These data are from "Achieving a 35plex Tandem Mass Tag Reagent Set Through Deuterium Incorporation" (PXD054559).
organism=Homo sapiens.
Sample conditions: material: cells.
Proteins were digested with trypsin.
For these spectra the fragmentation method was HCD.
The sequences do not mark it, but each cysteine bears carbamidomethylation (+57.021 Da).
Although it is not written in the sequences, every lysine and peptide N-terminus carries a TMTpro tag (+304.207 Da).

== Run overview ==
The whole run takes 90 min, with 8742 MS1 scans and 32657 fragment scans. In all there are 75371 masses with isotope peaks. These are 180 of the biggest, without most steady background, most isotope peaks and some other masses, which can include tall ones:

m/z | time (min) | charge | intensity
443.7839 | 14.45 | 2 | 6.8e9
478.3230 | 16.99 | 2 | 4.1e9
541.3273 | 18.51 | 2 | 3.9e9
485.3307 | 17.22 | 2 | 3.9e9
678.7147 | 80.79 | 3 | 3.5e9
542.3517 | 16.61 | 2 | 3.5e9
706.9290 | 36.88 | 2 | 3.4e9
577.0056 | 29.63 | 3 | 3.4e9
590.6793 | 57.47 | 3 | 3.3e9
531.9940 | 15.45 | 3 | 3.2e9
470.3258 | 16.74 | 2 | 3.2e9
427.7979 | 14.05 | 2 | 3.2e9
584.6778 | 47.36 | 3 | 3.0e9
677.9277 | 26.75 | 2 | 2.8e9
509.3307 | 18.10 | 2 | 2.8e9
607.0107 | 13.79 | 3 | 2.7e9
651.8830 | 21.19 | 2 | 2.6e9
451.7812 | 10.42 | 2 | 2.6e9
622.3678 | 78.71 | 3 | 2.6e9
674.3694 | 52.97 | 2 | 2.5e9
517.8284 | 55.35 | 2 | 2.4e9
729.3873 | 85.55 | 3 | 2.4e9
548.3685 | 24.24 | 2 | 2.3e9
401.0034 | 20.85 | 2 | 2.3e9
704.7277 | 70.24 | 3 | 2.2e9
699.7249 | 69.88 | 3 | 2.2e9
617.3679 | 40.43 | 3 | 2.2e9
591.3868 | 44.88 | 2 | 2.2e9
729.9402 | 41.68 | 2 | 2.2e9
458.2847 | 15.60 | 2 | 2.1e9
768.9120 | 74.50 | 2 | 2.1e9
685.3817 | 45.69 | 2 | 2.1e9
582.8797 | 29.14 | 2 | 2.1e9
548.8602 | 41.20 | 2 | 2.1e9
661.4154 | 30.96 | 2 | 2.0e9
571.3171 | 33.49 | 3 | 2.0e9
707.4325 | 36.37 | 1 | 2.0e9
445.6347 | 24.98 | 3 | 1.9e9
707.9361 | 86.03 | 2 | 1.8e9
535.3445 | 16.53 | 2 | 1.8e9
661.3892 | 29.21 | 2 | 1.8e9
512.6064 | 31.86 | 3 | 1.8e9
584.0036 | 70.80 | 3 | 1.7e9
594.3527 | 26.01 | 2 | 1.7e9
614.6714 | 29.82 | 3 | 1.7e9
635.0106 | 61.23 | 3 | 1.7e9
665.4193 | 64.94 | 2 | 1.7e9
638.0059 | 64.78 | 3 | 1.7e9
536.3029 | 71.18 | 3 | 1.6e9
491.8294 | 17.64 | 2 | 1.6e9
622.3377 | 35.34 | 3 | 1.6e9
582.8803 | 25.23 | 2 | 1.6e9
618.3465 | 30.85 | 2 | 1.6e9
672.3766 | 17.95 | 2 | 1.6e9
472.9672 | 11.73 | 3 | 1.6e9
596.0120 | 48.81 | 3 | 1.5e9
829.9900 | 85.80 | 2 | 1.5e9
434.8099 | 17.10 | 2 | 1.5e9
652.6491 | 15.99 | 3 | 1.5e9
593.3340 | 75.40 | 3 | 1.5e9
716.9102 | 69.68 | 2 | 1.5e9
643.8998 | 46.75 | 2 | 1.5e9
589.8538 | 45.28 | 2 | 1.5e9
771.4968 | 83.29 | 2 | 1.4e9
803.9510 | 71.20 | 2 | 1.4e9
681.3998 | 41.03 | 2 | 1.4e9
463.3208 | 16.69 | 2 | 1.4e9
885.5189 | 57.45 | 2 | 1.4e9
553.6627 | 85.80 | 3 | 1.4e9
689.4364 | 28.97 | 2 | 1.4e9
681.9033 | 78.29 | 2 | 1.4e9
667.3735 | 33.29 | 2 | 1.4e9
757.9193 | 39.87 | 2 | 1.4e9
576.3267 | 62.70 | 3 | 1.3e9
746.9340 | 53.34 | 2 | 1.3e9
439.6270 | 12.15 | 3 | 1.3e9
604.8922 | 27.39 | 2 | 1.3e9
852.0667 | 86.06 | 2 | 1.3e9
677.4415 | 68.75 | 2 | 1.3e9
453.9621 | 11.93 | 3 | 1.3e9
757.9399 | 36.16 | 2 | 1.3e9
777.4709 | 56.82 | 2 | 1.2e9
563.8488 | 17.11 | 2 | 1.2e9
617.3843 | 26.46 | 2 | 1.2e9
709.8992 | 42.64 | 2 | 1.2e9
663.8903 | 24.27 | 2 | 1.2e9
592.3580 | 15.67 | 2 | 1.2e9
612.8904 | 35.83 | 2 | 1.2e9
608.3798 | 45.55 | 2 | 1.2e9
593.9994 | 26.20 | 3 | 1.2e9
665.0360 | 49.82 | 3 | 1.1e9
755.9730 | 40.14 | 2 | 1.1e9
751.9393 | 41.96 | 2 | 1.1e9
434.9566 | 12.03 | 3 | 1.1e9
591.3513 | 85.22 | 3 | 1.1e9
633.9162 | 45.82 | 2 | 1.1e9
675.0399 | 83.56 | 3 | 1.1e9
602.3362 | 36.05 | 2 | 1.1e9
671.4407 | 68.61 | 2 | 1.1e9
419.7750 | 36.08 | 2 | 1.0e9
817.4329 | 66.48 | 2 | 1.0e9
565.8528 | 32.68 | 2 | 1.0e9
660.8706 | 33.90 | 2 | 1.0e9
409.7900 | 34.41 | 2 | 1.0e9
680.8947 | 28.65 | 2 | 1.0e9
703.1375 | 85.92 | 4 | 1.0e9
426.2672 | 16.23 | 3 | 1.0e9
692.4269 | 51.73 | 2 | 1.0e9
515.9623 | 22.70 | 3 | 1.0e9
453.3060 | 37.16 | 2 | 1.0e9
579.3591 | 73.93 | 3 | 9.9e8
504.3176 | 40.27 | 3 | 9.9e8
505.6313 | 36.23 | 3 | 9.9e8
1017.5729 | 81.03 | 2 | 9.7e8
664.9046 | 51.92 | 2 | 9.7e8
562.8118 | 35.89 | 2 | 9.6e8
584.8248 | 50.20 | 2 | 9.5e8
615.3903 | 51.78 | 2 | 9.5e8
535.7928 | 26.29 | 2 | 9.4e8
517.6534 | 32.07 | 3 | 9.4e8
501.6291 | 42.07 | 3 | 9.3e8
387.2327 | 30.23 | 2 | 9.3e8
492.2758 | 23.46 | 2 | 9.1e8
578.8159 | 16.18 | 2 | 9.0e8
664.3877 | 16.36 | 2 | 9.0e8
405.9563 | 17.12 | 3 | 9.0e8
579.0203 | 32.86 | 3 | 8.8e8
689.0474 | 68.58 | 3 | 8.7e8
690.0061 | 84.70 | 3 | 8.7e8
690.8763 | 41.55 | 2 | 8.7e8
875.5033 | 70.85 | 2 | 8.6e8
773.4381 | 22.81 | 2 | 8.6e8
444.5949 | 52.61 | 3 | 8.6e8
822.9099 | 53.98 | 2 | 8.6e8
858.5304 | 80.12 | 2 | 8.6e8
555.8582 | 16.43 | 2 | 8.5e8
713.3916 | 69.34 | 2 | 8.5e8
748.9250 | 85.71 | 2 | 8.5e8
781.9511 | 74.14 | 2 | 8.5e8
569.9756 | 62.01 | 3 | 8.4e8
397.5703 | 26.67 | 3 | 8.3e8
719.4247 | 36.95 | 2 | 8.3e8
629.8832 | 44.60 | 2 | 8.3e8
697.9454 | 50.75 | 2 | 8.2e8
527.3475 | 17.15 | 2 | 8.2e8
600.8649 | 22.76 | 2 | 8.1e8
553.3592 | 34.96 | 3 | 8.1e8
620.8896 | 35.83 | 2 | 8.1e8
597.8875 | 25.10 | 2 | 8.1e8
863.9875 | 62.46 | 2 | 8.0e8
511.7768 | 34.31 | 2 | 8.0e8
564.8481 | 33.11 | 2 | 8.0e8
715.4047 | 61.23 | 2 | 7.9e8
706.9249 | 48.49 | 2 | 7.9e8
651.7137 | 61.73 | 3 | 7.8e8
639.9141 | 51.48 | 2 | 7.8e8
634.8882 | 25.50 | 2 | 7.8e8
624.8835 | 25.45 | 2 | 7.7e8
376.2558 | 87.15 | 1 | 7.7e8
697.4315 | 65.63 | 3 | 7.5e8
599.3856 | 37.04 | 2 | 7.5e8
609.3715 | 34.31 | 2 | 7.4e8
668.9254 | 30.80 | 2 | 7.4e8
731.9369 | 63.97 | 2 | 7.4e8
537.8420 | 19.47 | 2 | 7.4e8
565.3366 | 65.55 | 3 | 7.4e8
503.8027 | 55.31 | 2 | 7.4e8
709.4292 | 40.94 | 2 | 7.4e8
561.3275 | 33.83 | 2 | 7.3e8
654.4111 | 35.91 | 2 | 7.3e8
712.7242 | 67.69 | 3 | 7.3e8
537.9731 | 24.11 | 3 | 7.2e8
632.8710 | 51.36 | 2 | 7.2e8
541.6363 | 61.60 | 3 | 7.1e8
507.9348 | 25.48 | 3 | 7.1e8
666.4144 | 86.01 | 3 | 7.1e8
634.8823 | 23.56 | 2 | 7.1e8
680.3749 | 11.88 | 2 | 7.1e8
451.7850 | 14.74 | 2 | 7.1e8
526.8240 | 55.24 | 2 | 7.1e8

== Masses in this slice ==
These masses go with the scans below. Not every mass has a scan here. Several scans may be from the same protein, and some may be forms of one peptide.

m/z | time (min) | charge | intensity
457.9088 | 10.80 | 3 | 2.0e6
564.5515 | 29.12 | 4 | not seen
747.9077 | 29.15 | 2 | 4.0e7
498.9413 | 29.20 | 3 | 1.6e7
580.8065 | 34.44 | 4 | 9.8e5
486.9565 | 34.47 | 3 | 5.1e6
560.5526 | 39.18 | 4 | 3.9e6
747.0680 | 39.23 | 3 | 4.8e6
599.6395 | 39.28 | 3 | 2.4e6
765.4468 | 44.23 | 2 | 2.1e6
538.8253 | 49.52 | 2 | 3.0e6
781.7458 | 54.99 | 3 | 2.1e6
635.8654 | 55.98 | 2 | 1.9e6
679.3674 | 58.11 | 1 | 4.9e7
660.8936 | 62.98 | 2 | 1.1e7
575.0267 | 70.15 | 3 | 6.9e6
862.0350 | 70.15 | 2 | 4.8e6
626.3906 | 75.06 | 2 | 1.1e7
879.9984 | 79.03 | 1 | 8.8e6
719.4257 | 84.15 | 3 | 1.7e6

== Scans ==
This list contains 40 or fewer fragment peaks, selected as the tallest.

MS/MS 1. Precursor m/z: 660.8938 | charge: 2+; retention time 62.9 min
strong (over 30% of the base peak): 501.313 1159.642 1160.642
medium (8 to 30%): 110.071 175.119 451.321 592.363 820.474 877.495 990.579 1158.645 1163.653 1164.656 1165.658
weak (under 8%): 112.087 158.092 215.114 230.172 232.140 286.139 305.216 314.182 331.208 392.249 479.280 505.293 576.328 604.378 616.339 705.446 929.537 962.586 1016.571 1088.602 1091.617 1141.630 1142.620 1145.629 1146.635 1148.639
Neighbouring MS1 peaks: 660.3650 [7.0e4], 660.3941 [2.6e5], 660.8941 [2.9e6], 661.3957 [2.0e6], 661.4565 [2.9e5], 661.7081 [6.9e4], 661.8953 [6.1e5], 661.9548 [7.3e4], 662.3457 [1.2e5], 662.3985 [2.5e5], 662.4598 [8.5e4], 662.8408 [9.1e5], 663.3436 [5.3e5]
What each peak is:
m/z 175.119: y1
m/z 232.140: y2
m/z 331.208: y3
m/z 501.313: y5
m/z 616.339: y6
m/z 929.537: y9
m/z 392.249: b1
m/z 479.280: b2
m/z 592.363: b3
m/z 705.446: b4
m/z 820.474: b5
m/z 877.495: b6
m/z 990.579: b7
m/z 158.092: y1-17
m/z 215.114: y2-17
m/z 314.182: y3-17
m/z 962.586: a7
m/z 286.139: int(IN[Deamidated]G)
m/z 112.087: Imm-R-17
m/z 305.216: tag ion
Proposed sequence: SSLIN[Deamidated]GLVGR (firm, 99%)
From: Guanine nucleotide-binding protein-like 1 (GNL1, P36915)

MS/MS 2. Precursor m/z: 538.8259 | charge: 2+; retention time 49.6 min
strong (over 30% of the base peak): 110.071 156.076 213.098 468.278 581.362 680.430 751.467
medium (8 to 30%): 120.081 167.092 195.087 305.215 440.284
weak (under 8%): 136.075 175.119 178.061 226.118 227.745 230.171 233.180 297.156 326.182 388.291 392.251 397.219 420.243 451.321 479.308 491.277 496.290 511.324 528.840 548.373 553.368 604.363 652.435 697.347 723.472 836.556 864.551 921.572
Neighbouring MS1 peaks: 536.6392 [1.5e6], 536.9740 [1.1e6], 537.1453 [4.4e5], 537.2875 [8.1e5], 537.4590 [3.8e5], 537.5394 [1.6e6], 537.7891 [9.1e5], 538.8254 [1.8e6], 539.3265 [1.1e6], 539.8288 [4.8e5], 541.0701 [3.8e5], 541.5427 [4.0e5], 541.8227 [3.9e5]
What each peak is:
m/z 156.076: y1
m/z 213.098: y2
m/z 326.182: y3
m/z 397.219: y4
m/z 496.290: y5
m/z 468.278: b1
m/z 581.362: b2
m/z 680.430: b3
m/z 751.467: b4
m/z 864.551: b5
m/z 921.572: b6
m/z 195.087: y2-18
m/z 440.284: a1
m/z 553.368: a2
m/z 652.435: a3
m/z 723.472: a4
m/z 836.556: a5
m/z 110.071: Imm-H
m/z 136.075: Imm-Y
m/z 305.215: tag ion
Proposed sequence: YLVALGH (firm, 99%)
From: PDZ and LIM domain protein 7 (PDLIM7, Q9NR12)

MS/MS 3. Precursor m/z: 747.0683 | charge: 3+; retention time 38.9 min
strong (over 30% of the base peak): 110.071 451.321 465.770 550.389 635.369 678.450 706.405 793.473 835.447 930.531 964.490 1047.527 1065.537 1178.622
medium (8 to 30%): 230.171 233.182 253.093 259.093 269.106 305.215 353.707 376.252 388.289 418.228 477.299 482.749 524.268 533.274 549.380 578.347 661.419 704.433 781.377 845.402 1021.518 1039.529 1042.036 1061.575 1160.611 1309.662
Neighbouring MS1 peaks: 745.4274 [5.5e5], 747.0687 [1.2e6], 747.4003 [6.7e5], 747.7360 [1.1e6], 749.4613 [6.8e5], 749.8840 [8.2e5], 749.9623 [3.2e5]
What each peak is:
m/z 451.321: y1
m/z 550.389: y2
m/z 678.450: y3
m/z 793.473: y4
m/z 930.531: y5
m/z 465.770: y5^2
m/z 1061.575: y6
m/z 376.252: b1
m/z 477.299: b2
m/z 578.347: b3
m/z 635.369: b4
m/z 706.405: b5
m/z 835.447: b6
m/z 964.490: b7
m/z 1065.537: b8
m/z 1178.622: b9
m/z 1309.662: b10
m/z 781.377: b12^2
m/z 845.402: b13^2
m/z 661.419: y3-17
m/z 1047.527: b8-18
m/z 1160.611: b9-18
m/z 253.093: int(HD)
m/z 259.093: int(EE)
m/z 269.106: int(MH)
m/z 110.071: Imm-H
m/z 305.215: tag ion
Proposed sequence: ATTGAEETLMHDQVK (firm, 99%)
From: Dual E2 ubiquitin-conjugating enzyme/E3 ubiquitin-protein ligase BIRC6 (BIRC6, Q9NR09)

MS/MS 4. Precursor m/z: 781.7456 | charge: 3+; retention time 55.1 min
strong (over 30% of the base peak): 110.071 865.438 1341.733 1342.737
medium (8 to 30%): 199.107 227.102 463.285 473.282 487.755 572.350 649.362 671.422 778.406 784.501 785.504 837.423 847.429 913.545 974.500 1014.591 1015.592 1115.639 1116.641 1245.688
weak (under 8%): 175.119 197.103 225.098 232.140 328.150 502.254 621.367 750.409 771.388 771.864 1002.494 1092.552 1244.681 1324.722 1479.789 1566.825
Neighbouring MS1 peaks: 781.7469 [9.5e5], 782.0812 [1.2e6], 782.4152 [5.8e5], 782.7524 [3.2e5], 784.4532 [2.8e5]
What each peak is:
m/z 175.119: y1
m/z 232.140: y2
m/z 473.282: y4
m/z 572.350: y5
m/z 671.422: y6
m/z 784.501: y7
m/z 913.545: y8
m/z 1014.591: y9
m/z 1115.639: y10
m/z 1244.681: y11
m/z 1341.733: y12
m/z 463.285: b2
m/z 649.362: b3
m/z 778.406: b4
m/z 865.438: b5
m/z 1002.494: b6
m/z 847.429: b5-18
m/z 621.367: a3
m/z 750.409: a4
m/z 974.500: a6
m/z 197.103: int(SH-28)
m/z 199.107: int(PE-28)
m/z 225.098: int(SH)
m/z 227.102: int(PE)
m/z 328.150: int(PET)
m/z 110.071: Imm-H
m/z 785.504: y7 13C
m/z 1015.592: y9 13C
m/z 1116.641: y10 13C
Proposed sequence: GTWESHPETTELVVLQGR (firm, 99%)
From: Guanine nucleotide-binding protein-like 1 (GNL1, P36915)

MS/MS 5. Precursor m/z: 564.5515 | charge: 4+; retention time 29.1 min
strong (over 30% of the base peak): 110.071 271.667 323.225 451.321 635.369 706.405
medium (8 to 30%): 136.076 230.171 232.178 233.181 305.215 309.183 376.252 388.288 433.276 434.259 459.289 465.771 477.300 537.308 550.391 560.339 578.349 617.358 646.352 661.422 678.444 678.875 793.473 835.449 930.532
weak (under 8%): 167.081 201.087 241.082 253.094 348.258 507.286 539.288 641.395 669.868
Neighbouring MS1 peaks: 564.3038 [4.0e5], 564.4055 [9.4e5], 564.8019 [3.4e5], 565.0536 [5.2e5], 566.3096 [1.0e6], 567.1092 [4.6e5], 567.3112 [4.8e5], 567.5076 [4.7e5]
Against scan 3, the neutral mass is about 15.99 Da heavier. Recurring here: that scan's b5, b6, y1, y2, y3, y4, y5 and y5^2.
What each peak is:
m/z 451.321: y1
m/z 550.391: y2
m/z 678.444: y3
m/z 793.473: y4
m/z 930.532: y5
m/z 465.771: y5^2
m/z 539.288: y6^2
m/z 646.352: y8^2
m/z 376.252: b1
m/z 477.300: b2
m/z 578.349: b3
m/z 635.369: b4
m/z 706.405: b5
m/z 835.449: b6
m/z 661.422: y3-17
m/z 507.286: y6-64^2
m/z 459.289: b2-18
m/z 560.339: b3-18
m/z 617.358: b4-18
m/z 348.258: a1
m/z 201.087: int(AE)
m/z 253.094: int(HD)
m/z 110.071: Imm-H
m/z 305.215: tag ion
Proposed sequence: ATTGAEETLM[Oxidation]HDQVK (firm, 99%)
From: Dual E2 ubiquitin-conjugating enzyme/E3 ubiquitin-protein ligase BIRC6 (BIRC6, Q9NR09)

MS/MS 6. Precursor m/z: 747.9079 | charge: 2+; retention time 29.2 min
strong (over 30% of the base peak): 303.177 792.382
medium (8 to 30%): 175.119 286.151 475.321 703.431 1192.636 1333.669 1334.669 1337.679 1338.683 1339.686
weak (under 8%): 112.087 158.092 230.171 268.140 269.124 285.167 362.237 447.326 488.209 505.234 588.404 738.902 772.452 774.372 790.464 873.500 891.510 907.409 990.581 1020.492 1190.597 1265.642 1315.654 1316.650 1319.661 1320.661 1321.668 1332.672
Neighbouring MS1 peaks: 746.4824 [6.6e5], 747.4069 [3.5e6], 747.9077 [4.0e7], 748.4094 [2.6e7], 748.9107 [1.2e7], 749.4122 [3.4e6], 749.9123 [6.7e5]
What each peak is:
m/z 175.119: y1
m/z 303.177: y2
m/z 505.234: y4
m/z 792.382: y7
m/z 907.409: y8
m/z 1020.492: y9
m/z 362.237: b1
m/z 475.321: b2
m/z 588.404: b3
m/z 703.431: b4
m/z 790.464: b5
m/z 891.510: b6
m/z 990.581: b7
m/z 1192.636: b9
m/z 158.092: y1-17
m/z 285.167: y2-18
m/z 286.151: y2-17
m/z 488.209: y4-17
m/z 774.372: y7-18
m/z 772.452: b5-18
m/z 873.500: b6-18
m/z 447.326: a2
m/z 738.902: precursor-18^2
m/z 112.087: Imm-R-17
Proposed sequence: GIIDSTVSDQR (firm, 99%)
From: Plasma membrane calcium-transporting ATPase 1 (ATP2B1, P20020)

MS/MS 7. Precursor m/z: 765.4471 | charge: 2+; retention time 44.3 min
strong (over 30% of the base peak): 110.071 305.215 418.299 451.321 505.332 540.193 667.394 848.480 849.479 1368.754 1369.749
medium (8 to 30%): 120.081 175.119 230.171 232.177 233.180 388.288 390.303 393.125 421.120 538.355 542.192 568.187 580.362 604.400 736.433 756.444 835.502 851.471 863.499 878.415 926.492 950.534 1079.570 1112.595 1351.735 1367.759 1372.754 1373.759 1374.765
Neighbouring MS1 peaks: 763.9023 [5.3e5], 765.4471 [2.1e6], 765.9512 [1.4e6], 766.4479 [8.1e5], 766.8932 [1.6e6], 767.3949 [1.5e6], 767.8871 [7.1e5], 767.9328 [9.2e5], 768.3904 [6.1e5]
What each peak is:
m/z 451.321: y1
m/z 580.362: y2
m/z 667.394: y3
m/z 926.492: y5
m/z 1112.595: y7
m/z 418.299: b1
m/z 505.332: b2
m/z 604.400: b3
m/z 863.499: b5
m/z 950.534: b6
m/z 1079.570: b7
m/z 390.303: a1
m/z 835.502: a5
m/z 756.444: precursor-18^2
m/z 305.215: tag ion
Proposed sequence: LSVCVSEK (firm, 99%)
From: DIS3-like exonuclease 2 (DIS3L2, Q8IYB7)

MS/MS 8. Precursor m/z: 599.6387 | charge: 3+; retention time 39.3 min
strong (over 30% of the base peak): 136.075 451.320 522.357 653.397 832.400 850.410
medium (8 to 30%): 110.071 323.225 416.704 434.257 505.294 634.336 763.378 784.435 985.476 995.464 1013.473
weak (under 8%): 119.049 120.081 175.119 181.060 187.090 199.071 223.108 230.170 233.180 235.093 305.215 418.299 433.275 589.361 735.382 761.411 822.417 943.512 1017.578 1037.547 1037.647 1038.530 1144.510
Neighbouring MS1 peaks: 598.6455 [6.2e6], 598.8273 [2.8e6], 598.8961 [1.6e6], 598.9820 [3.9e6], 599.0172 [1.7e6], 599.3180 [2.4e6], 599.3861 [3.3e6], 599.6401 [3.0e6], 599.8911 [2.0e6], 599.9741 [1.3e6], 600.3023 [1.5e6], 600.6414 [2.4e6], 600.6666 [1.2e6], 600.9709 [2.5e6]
What each peak is:
m/z 451.320: y1
m/z 522.357: y2
m/z 653.397: y3
m/z 784.435: y4
m/z 434.257: b1
m/z 505.294: b2
m/z 634.336: b3
m/z 763.378: b4
m/z 850.410: b5
m/z 1013.473: b6
m/z 1144.510: b7
m/z 832.400: b5-18
m/z 995.464: b6-18
m/z 735.382: a4
m/z 822.417: a5
m/z 985.476: a6
m/z 136.075: Imm-Y
m/z 305.215: tag ion
Proposed sequence: EAEESYMMAK (firm, 99%)
From: Protein O-mannosyl-transferase TMTC3 (TMTC3, Q6ZXV5)

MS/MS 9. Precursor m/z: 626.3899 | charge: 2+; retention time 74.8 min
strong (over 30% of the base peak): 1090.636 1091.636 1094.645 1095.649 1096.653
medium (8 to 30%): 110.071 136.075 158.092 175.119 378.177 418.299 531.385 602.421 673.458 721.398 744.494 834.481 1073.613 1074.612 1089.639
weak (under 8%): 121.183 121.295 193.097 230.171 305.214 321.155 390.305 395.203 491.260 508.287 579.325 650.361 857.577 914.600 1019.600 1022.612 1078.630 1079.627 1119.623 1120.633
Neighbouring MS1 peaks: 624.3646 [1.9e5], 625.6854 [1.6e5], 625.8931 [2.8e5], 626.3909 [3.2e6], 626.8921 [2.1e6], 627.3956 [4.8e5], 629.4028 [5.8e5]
What each peak is:
m/z 175.119: y1
m/z 395.203: y3
m/z 508.287: y4
m/z 579.325: y5
m/z 650.361: y6
m/z 721.398: y7
m/z 834.481: y8
m/z 418.299: b1
m/z 531.385: b2
m/z 602.421: b3
m/z 673.458: b4
m/z 744.494: b5
m/z 857.577: b6
m/z 914.600: b7
m/z 158.092: y1-17
m/z 321.155: y2-17
m/z 378.177: y3-17
m/z 491.260: y4-17
m/z 390.305: a1
m/z 136.075: Imm-Y
m/z 305.214: tag ion
Proposed sequence: LLAAALGYR (firm, 99%)
From: DIS3-like exonuclease 2 (DIS3L2, Q8IYB7)

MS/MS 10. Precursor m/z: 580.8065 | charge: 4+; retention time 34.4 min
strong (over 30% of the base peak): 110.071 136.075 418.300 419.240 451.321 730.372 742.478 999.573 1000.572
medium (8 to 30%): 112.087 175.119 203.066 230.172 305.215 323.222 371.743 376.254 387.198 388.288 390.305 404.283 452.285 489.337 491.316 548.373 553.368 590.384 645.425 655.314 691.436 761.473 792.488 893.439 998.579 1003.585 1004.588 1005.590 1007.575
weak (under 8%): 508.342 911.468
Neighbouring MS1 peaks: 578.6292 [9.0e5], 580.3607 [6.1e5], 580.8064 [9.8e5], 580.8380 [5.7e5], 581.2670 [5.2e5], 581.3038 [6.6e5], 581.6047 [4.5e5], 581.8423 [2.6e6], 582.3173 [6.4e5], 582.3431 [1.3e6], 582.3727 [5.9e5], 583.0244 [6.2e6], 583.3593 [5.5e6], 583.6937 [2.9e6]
What each peak is:
m/z 451.321: y1
m/z 911.468: y5
m/z 404.283: b1
m/z 491.316: b2
m/z 590.384: b3
m/z 691.436: b4
m/z 792.488: b5
m/z 1007.575: b7
m/z 305.215: tag ion
Proposed sequence: VSVTTNTTDSVSDEEK (firm, 99%)
From: Dual E2 ubiquitin-conjugating enzyme/E3 ubiquitin-protein ligase BIRC6 (BIRC6, Q9NR09)

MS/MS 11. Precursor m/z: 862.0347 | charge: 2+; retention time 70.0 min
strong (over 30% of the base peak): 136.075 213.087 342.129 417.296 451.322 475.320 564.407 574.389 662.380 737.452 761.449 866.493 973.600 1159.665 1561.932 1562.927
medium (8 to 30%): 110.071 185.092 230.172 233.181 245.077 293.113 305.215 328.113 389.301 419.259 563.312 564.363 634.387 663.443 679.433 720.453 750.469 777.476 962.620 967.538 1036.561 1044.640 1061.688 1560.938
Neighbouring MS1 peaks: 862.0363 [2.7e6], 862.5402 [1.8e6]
What each peak is:
m/z 451.322: y1
m/z 564.407: y2
m/z 679.433: y3
m/z 750.469: y4
m/z 962.620: y6
m/z 1061.688: y7
m/z 419.259: b1
m/z 563.312: b3
m/z 662.380: b4
m/z 761.449: b5
m/z 973.600: b7
m/z 1044.640: b8
m/z 1159.665: b9
m/z 634.387: a4
m/z 305.215: tag ion
Proposed sequence: NSGVVVLADLK (firm, 99%)
From: Copine-7 (CPNE7, Q9UBL6)

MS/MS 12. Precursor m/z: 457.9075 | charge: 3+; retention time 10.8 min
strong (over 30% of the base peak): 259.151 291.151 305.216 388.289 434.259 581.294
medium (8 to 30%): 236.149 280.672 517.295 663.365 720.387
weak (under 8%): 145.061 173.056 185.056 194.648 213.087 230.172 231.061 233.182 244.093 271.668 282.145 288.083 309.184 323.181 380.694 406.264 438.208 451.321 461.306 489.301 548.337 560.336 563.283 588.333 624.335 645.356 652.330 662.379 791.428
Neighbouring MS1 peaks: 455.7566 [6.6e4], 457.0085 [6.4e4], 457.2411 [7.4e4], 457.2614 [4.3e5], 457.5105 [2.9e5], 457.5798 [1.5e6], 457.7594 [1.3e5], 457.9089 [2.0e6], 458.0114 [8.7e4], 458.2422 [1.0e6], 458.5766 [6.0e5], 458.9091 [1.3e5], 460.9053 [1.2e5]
What each peak is:
m/z 451.321: y1
m/z 548.337: y2
m/z 663.365: y3
m/z 720.387: y4
m/z 791.428: y5
m/z 434.259: b1
m/z 581.294: b2
m/z 652.330: b3
m/z 645.356: y3-18
m/z 323.181: y3-18^2
m/z 517.295: b2-64
m/z 563.283: b2-18
m/z 588.333: b3-64
m/z 406.264: a1
m/z 624.335: a3
m/z 145.061: int(GD-28)
m/z 173.056: int(GD)
m/z 244.093: int(AGD)
m/z 305.216: tag ion
Proposed sequence: EM[Oxidation]AGDN[Ammonia-loss]K (fair, 75%)
From: Stress-70 protein, mitochondrial (HSPA9, P38646), if the peptide is right

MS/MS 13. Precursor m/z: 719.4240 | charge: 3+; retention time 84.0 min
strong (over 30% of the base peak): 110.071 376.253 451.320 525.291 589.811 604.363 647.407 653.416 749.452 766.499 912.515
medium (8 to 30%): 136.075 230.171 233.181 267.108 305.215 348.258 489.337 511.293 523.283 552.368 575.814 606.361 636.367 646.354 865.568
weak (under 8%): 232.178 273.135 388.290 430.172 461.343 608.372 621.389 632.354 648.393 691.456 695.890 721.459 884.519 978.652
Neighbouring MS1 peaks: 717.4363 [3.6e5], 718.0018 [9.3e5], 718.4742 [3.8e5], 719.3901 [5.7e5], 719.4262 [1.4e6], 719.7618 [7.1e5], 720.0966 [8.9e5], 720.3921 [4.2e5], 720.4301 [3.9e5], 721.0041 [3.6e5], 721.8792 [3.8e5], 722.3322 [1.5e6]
What each peak is:
m/z 451.320: y1
m/z 552.368: y2
m/z 653.416: y3
m/z 766.499: y4
m/z 865.568: y5
m/z 978.652: y6
m/z 523.283: b1
m/z 636.367: b2
m/z 749.452: b3
m/z 912.515: b4
m/z 525.291: b5^2
m/z 589.811: b6^2
m/z 646.354: b7^2
m/z 695.890: b8^2
m/z 608.372: a2
m/z 721.459: a3
m/z 884.519: a4
m/z 267.108: int(HE)
m/z 430.172: int(YHE)
m/z 110.071: Imm-H
m/z 136.075: Imm-Y
m/z 305.215: tag ion
Proposed sequence: W[Dioxidation]LLYHELVLTTK (good, 90%)
From: Pre-mRNA-splicing factor ATP-dependent RNA helicase DHX16 (DHX16, O60231)

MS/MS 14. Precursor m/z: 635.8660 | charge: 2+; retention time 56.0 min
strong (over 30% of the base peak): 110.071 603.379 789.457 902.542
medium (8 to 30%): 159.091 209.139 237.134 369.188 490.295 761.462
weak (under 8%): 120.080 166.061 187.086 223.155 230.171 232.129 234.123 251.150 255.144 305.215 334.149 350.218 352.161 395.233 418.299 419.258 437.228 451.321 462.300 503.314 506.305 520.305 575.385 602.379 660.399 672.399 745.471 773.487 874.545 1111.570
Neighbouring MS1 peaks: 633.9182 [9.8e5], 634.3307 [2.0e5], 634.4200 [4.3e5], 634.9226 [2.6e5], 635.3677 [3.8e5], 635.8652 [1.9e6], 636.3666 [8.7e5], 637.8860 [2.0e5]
What each peak is:
m/z 232.129: y2
m/z 369.188: y3
m/z 419.258: b1
m/z 490.295: b2
m/z 603.379: b3
m/z 789.457: b4
m/z 902.542: b5
m/z 520.305: b6^2
m/z 352.161: y3-17
m/z 462.300: a2
m/z 575.385: a3
m/z 761.462: a4
m/z 874.545: a5
m/z 209.139: int(HV-28)
m/z 223.155: int(LH-28)
m/z 237.134: int(HV)
m/z 251.150: int(LH)
m/z 350.218: int(LHV)
m/z 437.228: int(WLH)
m/z 110.071: Imm-H
m/z 159.091: Imm-W
m/z 305.215: tag ion
Proposed sequence: NALWLHVN (firm, 99%)
From: Proline-serine-threonine phosphatase-interacting protein 2 (PSTPIP2, Q9H939)

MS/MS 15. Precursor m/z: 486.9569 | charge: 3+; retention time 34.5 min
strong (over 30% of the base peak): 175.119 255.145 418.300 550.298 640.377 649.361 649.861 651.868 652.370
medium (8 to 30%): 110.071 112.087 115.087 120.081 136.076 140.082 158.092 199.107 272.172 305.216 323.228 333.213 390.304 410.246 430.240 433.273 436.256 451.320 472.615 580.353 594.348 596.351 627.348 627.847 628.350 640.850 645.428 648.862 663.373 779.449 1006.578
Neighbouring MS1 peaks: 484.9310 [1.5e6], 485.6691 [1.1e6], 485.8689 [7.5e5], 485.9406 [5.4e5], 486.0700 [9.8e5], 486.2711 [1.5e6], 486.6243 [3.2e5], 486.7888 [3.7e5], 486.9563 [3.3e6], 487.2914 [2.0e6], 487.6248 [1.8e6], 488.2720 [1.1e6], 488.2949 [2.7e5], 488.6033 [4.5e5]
What each peak is:
m/z 175.119: y1
m/z 272.172: y2
m/z 430.240: y4
m/z 640.377: y6
m/z 436.256: b1
m/z 550.298: b2
m/z 410.246: b4^2
m/z 594.348: b8^2
m/z 158.092: y1-17
m/z 255.145: y2-17
m/z 779.449: y7-17
m/z 1006.578: y9-17
m/z 112.087: Imm-R-17
m/z 305.216: tag ion
Proposed sequence: MNLRPLGTPR (firm, 99%)
From: DIS3-like exonuclease 2 (DIS3L2, Q8IYB7)

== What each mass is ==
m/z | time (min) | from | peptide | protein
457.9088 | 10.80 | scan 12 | EM[Oxidation]AGDN[Ammonia-loss]K (uncertain) | HSPA9, if the peptide is right
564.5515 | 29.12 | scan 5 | ATTGAEETLM[Oxidation]HDQVK | BIRC6
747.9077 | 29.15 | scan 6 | GIIDSTVSDQR | ATP2B1
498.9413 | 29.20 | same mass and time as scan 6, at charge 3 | GIIDSTVSDQR | ATP2B1
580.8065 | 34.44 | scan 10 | VSVTTNTTDSVSDEEK | BIRC6
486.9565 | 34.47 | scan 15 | MNLRPLGTPR | DIS3L2
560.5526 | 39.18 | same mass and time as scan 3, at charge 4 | ATTGAEETLMHDQVK | BIRC6
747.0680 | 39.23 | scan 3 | ATTGAEETLMHDQVK | BIRC6
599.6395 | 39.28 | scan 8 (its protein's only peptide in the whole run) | EAEESYMMAK | TMTC3 (rests on one peptide)
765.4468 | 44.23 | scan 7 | LSVCVSEK | DIS3L2
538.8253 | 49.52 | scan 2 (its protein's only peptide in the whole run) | YLVALGH | PDLIM7 (rests on one peptide)
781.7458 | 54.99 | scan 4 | GTWESHPETTELVVLQGR | GNL1
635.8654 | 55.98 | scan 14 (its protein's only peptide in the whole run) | NALWLHVN | PSTPIP2 (rests on one peptide)
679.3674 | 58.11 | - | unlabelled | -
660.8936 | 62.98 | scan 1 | SSLIN[Deamidated]GLVGR | GNL1
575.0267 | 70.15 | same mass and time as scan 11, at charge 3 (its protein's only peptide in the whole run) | NSGVVVLADLK | CPNE7 (rests on one peptide)
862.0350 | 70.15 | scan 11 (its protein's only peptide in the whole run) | NSGVVVLADLK | CPNE7 (rests on one peptide)
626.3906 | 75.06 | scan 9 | LLAAALGYR | DIS3L2
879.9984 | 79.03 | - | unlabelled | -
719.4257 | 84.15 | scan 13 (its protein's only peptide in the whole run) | W[Dioxidation]LLYHELVLTTK | DHX16 (rests on one peptide)

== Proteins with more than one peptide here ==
- Scans 1 and 4: 2 peptides of Guanine nucleotide-binding protein-like 1 (GNL1, P36915). These scans cover residues 374-383 and 528-545 of its 607 residues.
- Scans 3, 5 and 10: 2 peptides of Dual E2 ubiquitin-conjugating enzyme/E3 ubiquitin-protein ligase BIRC6 (BIRC6, Q9NR09). These scans cover residues 2944-2959 and 4830-4844 of its 4857 residues.
- Scans 7, 9 and 15: 3 peptides of DIS3-like exonuclease 2 (DIS3L2, Q8IYB7). These scans cover residues 8-17, 193-200 and 714-722 of its 885 residues.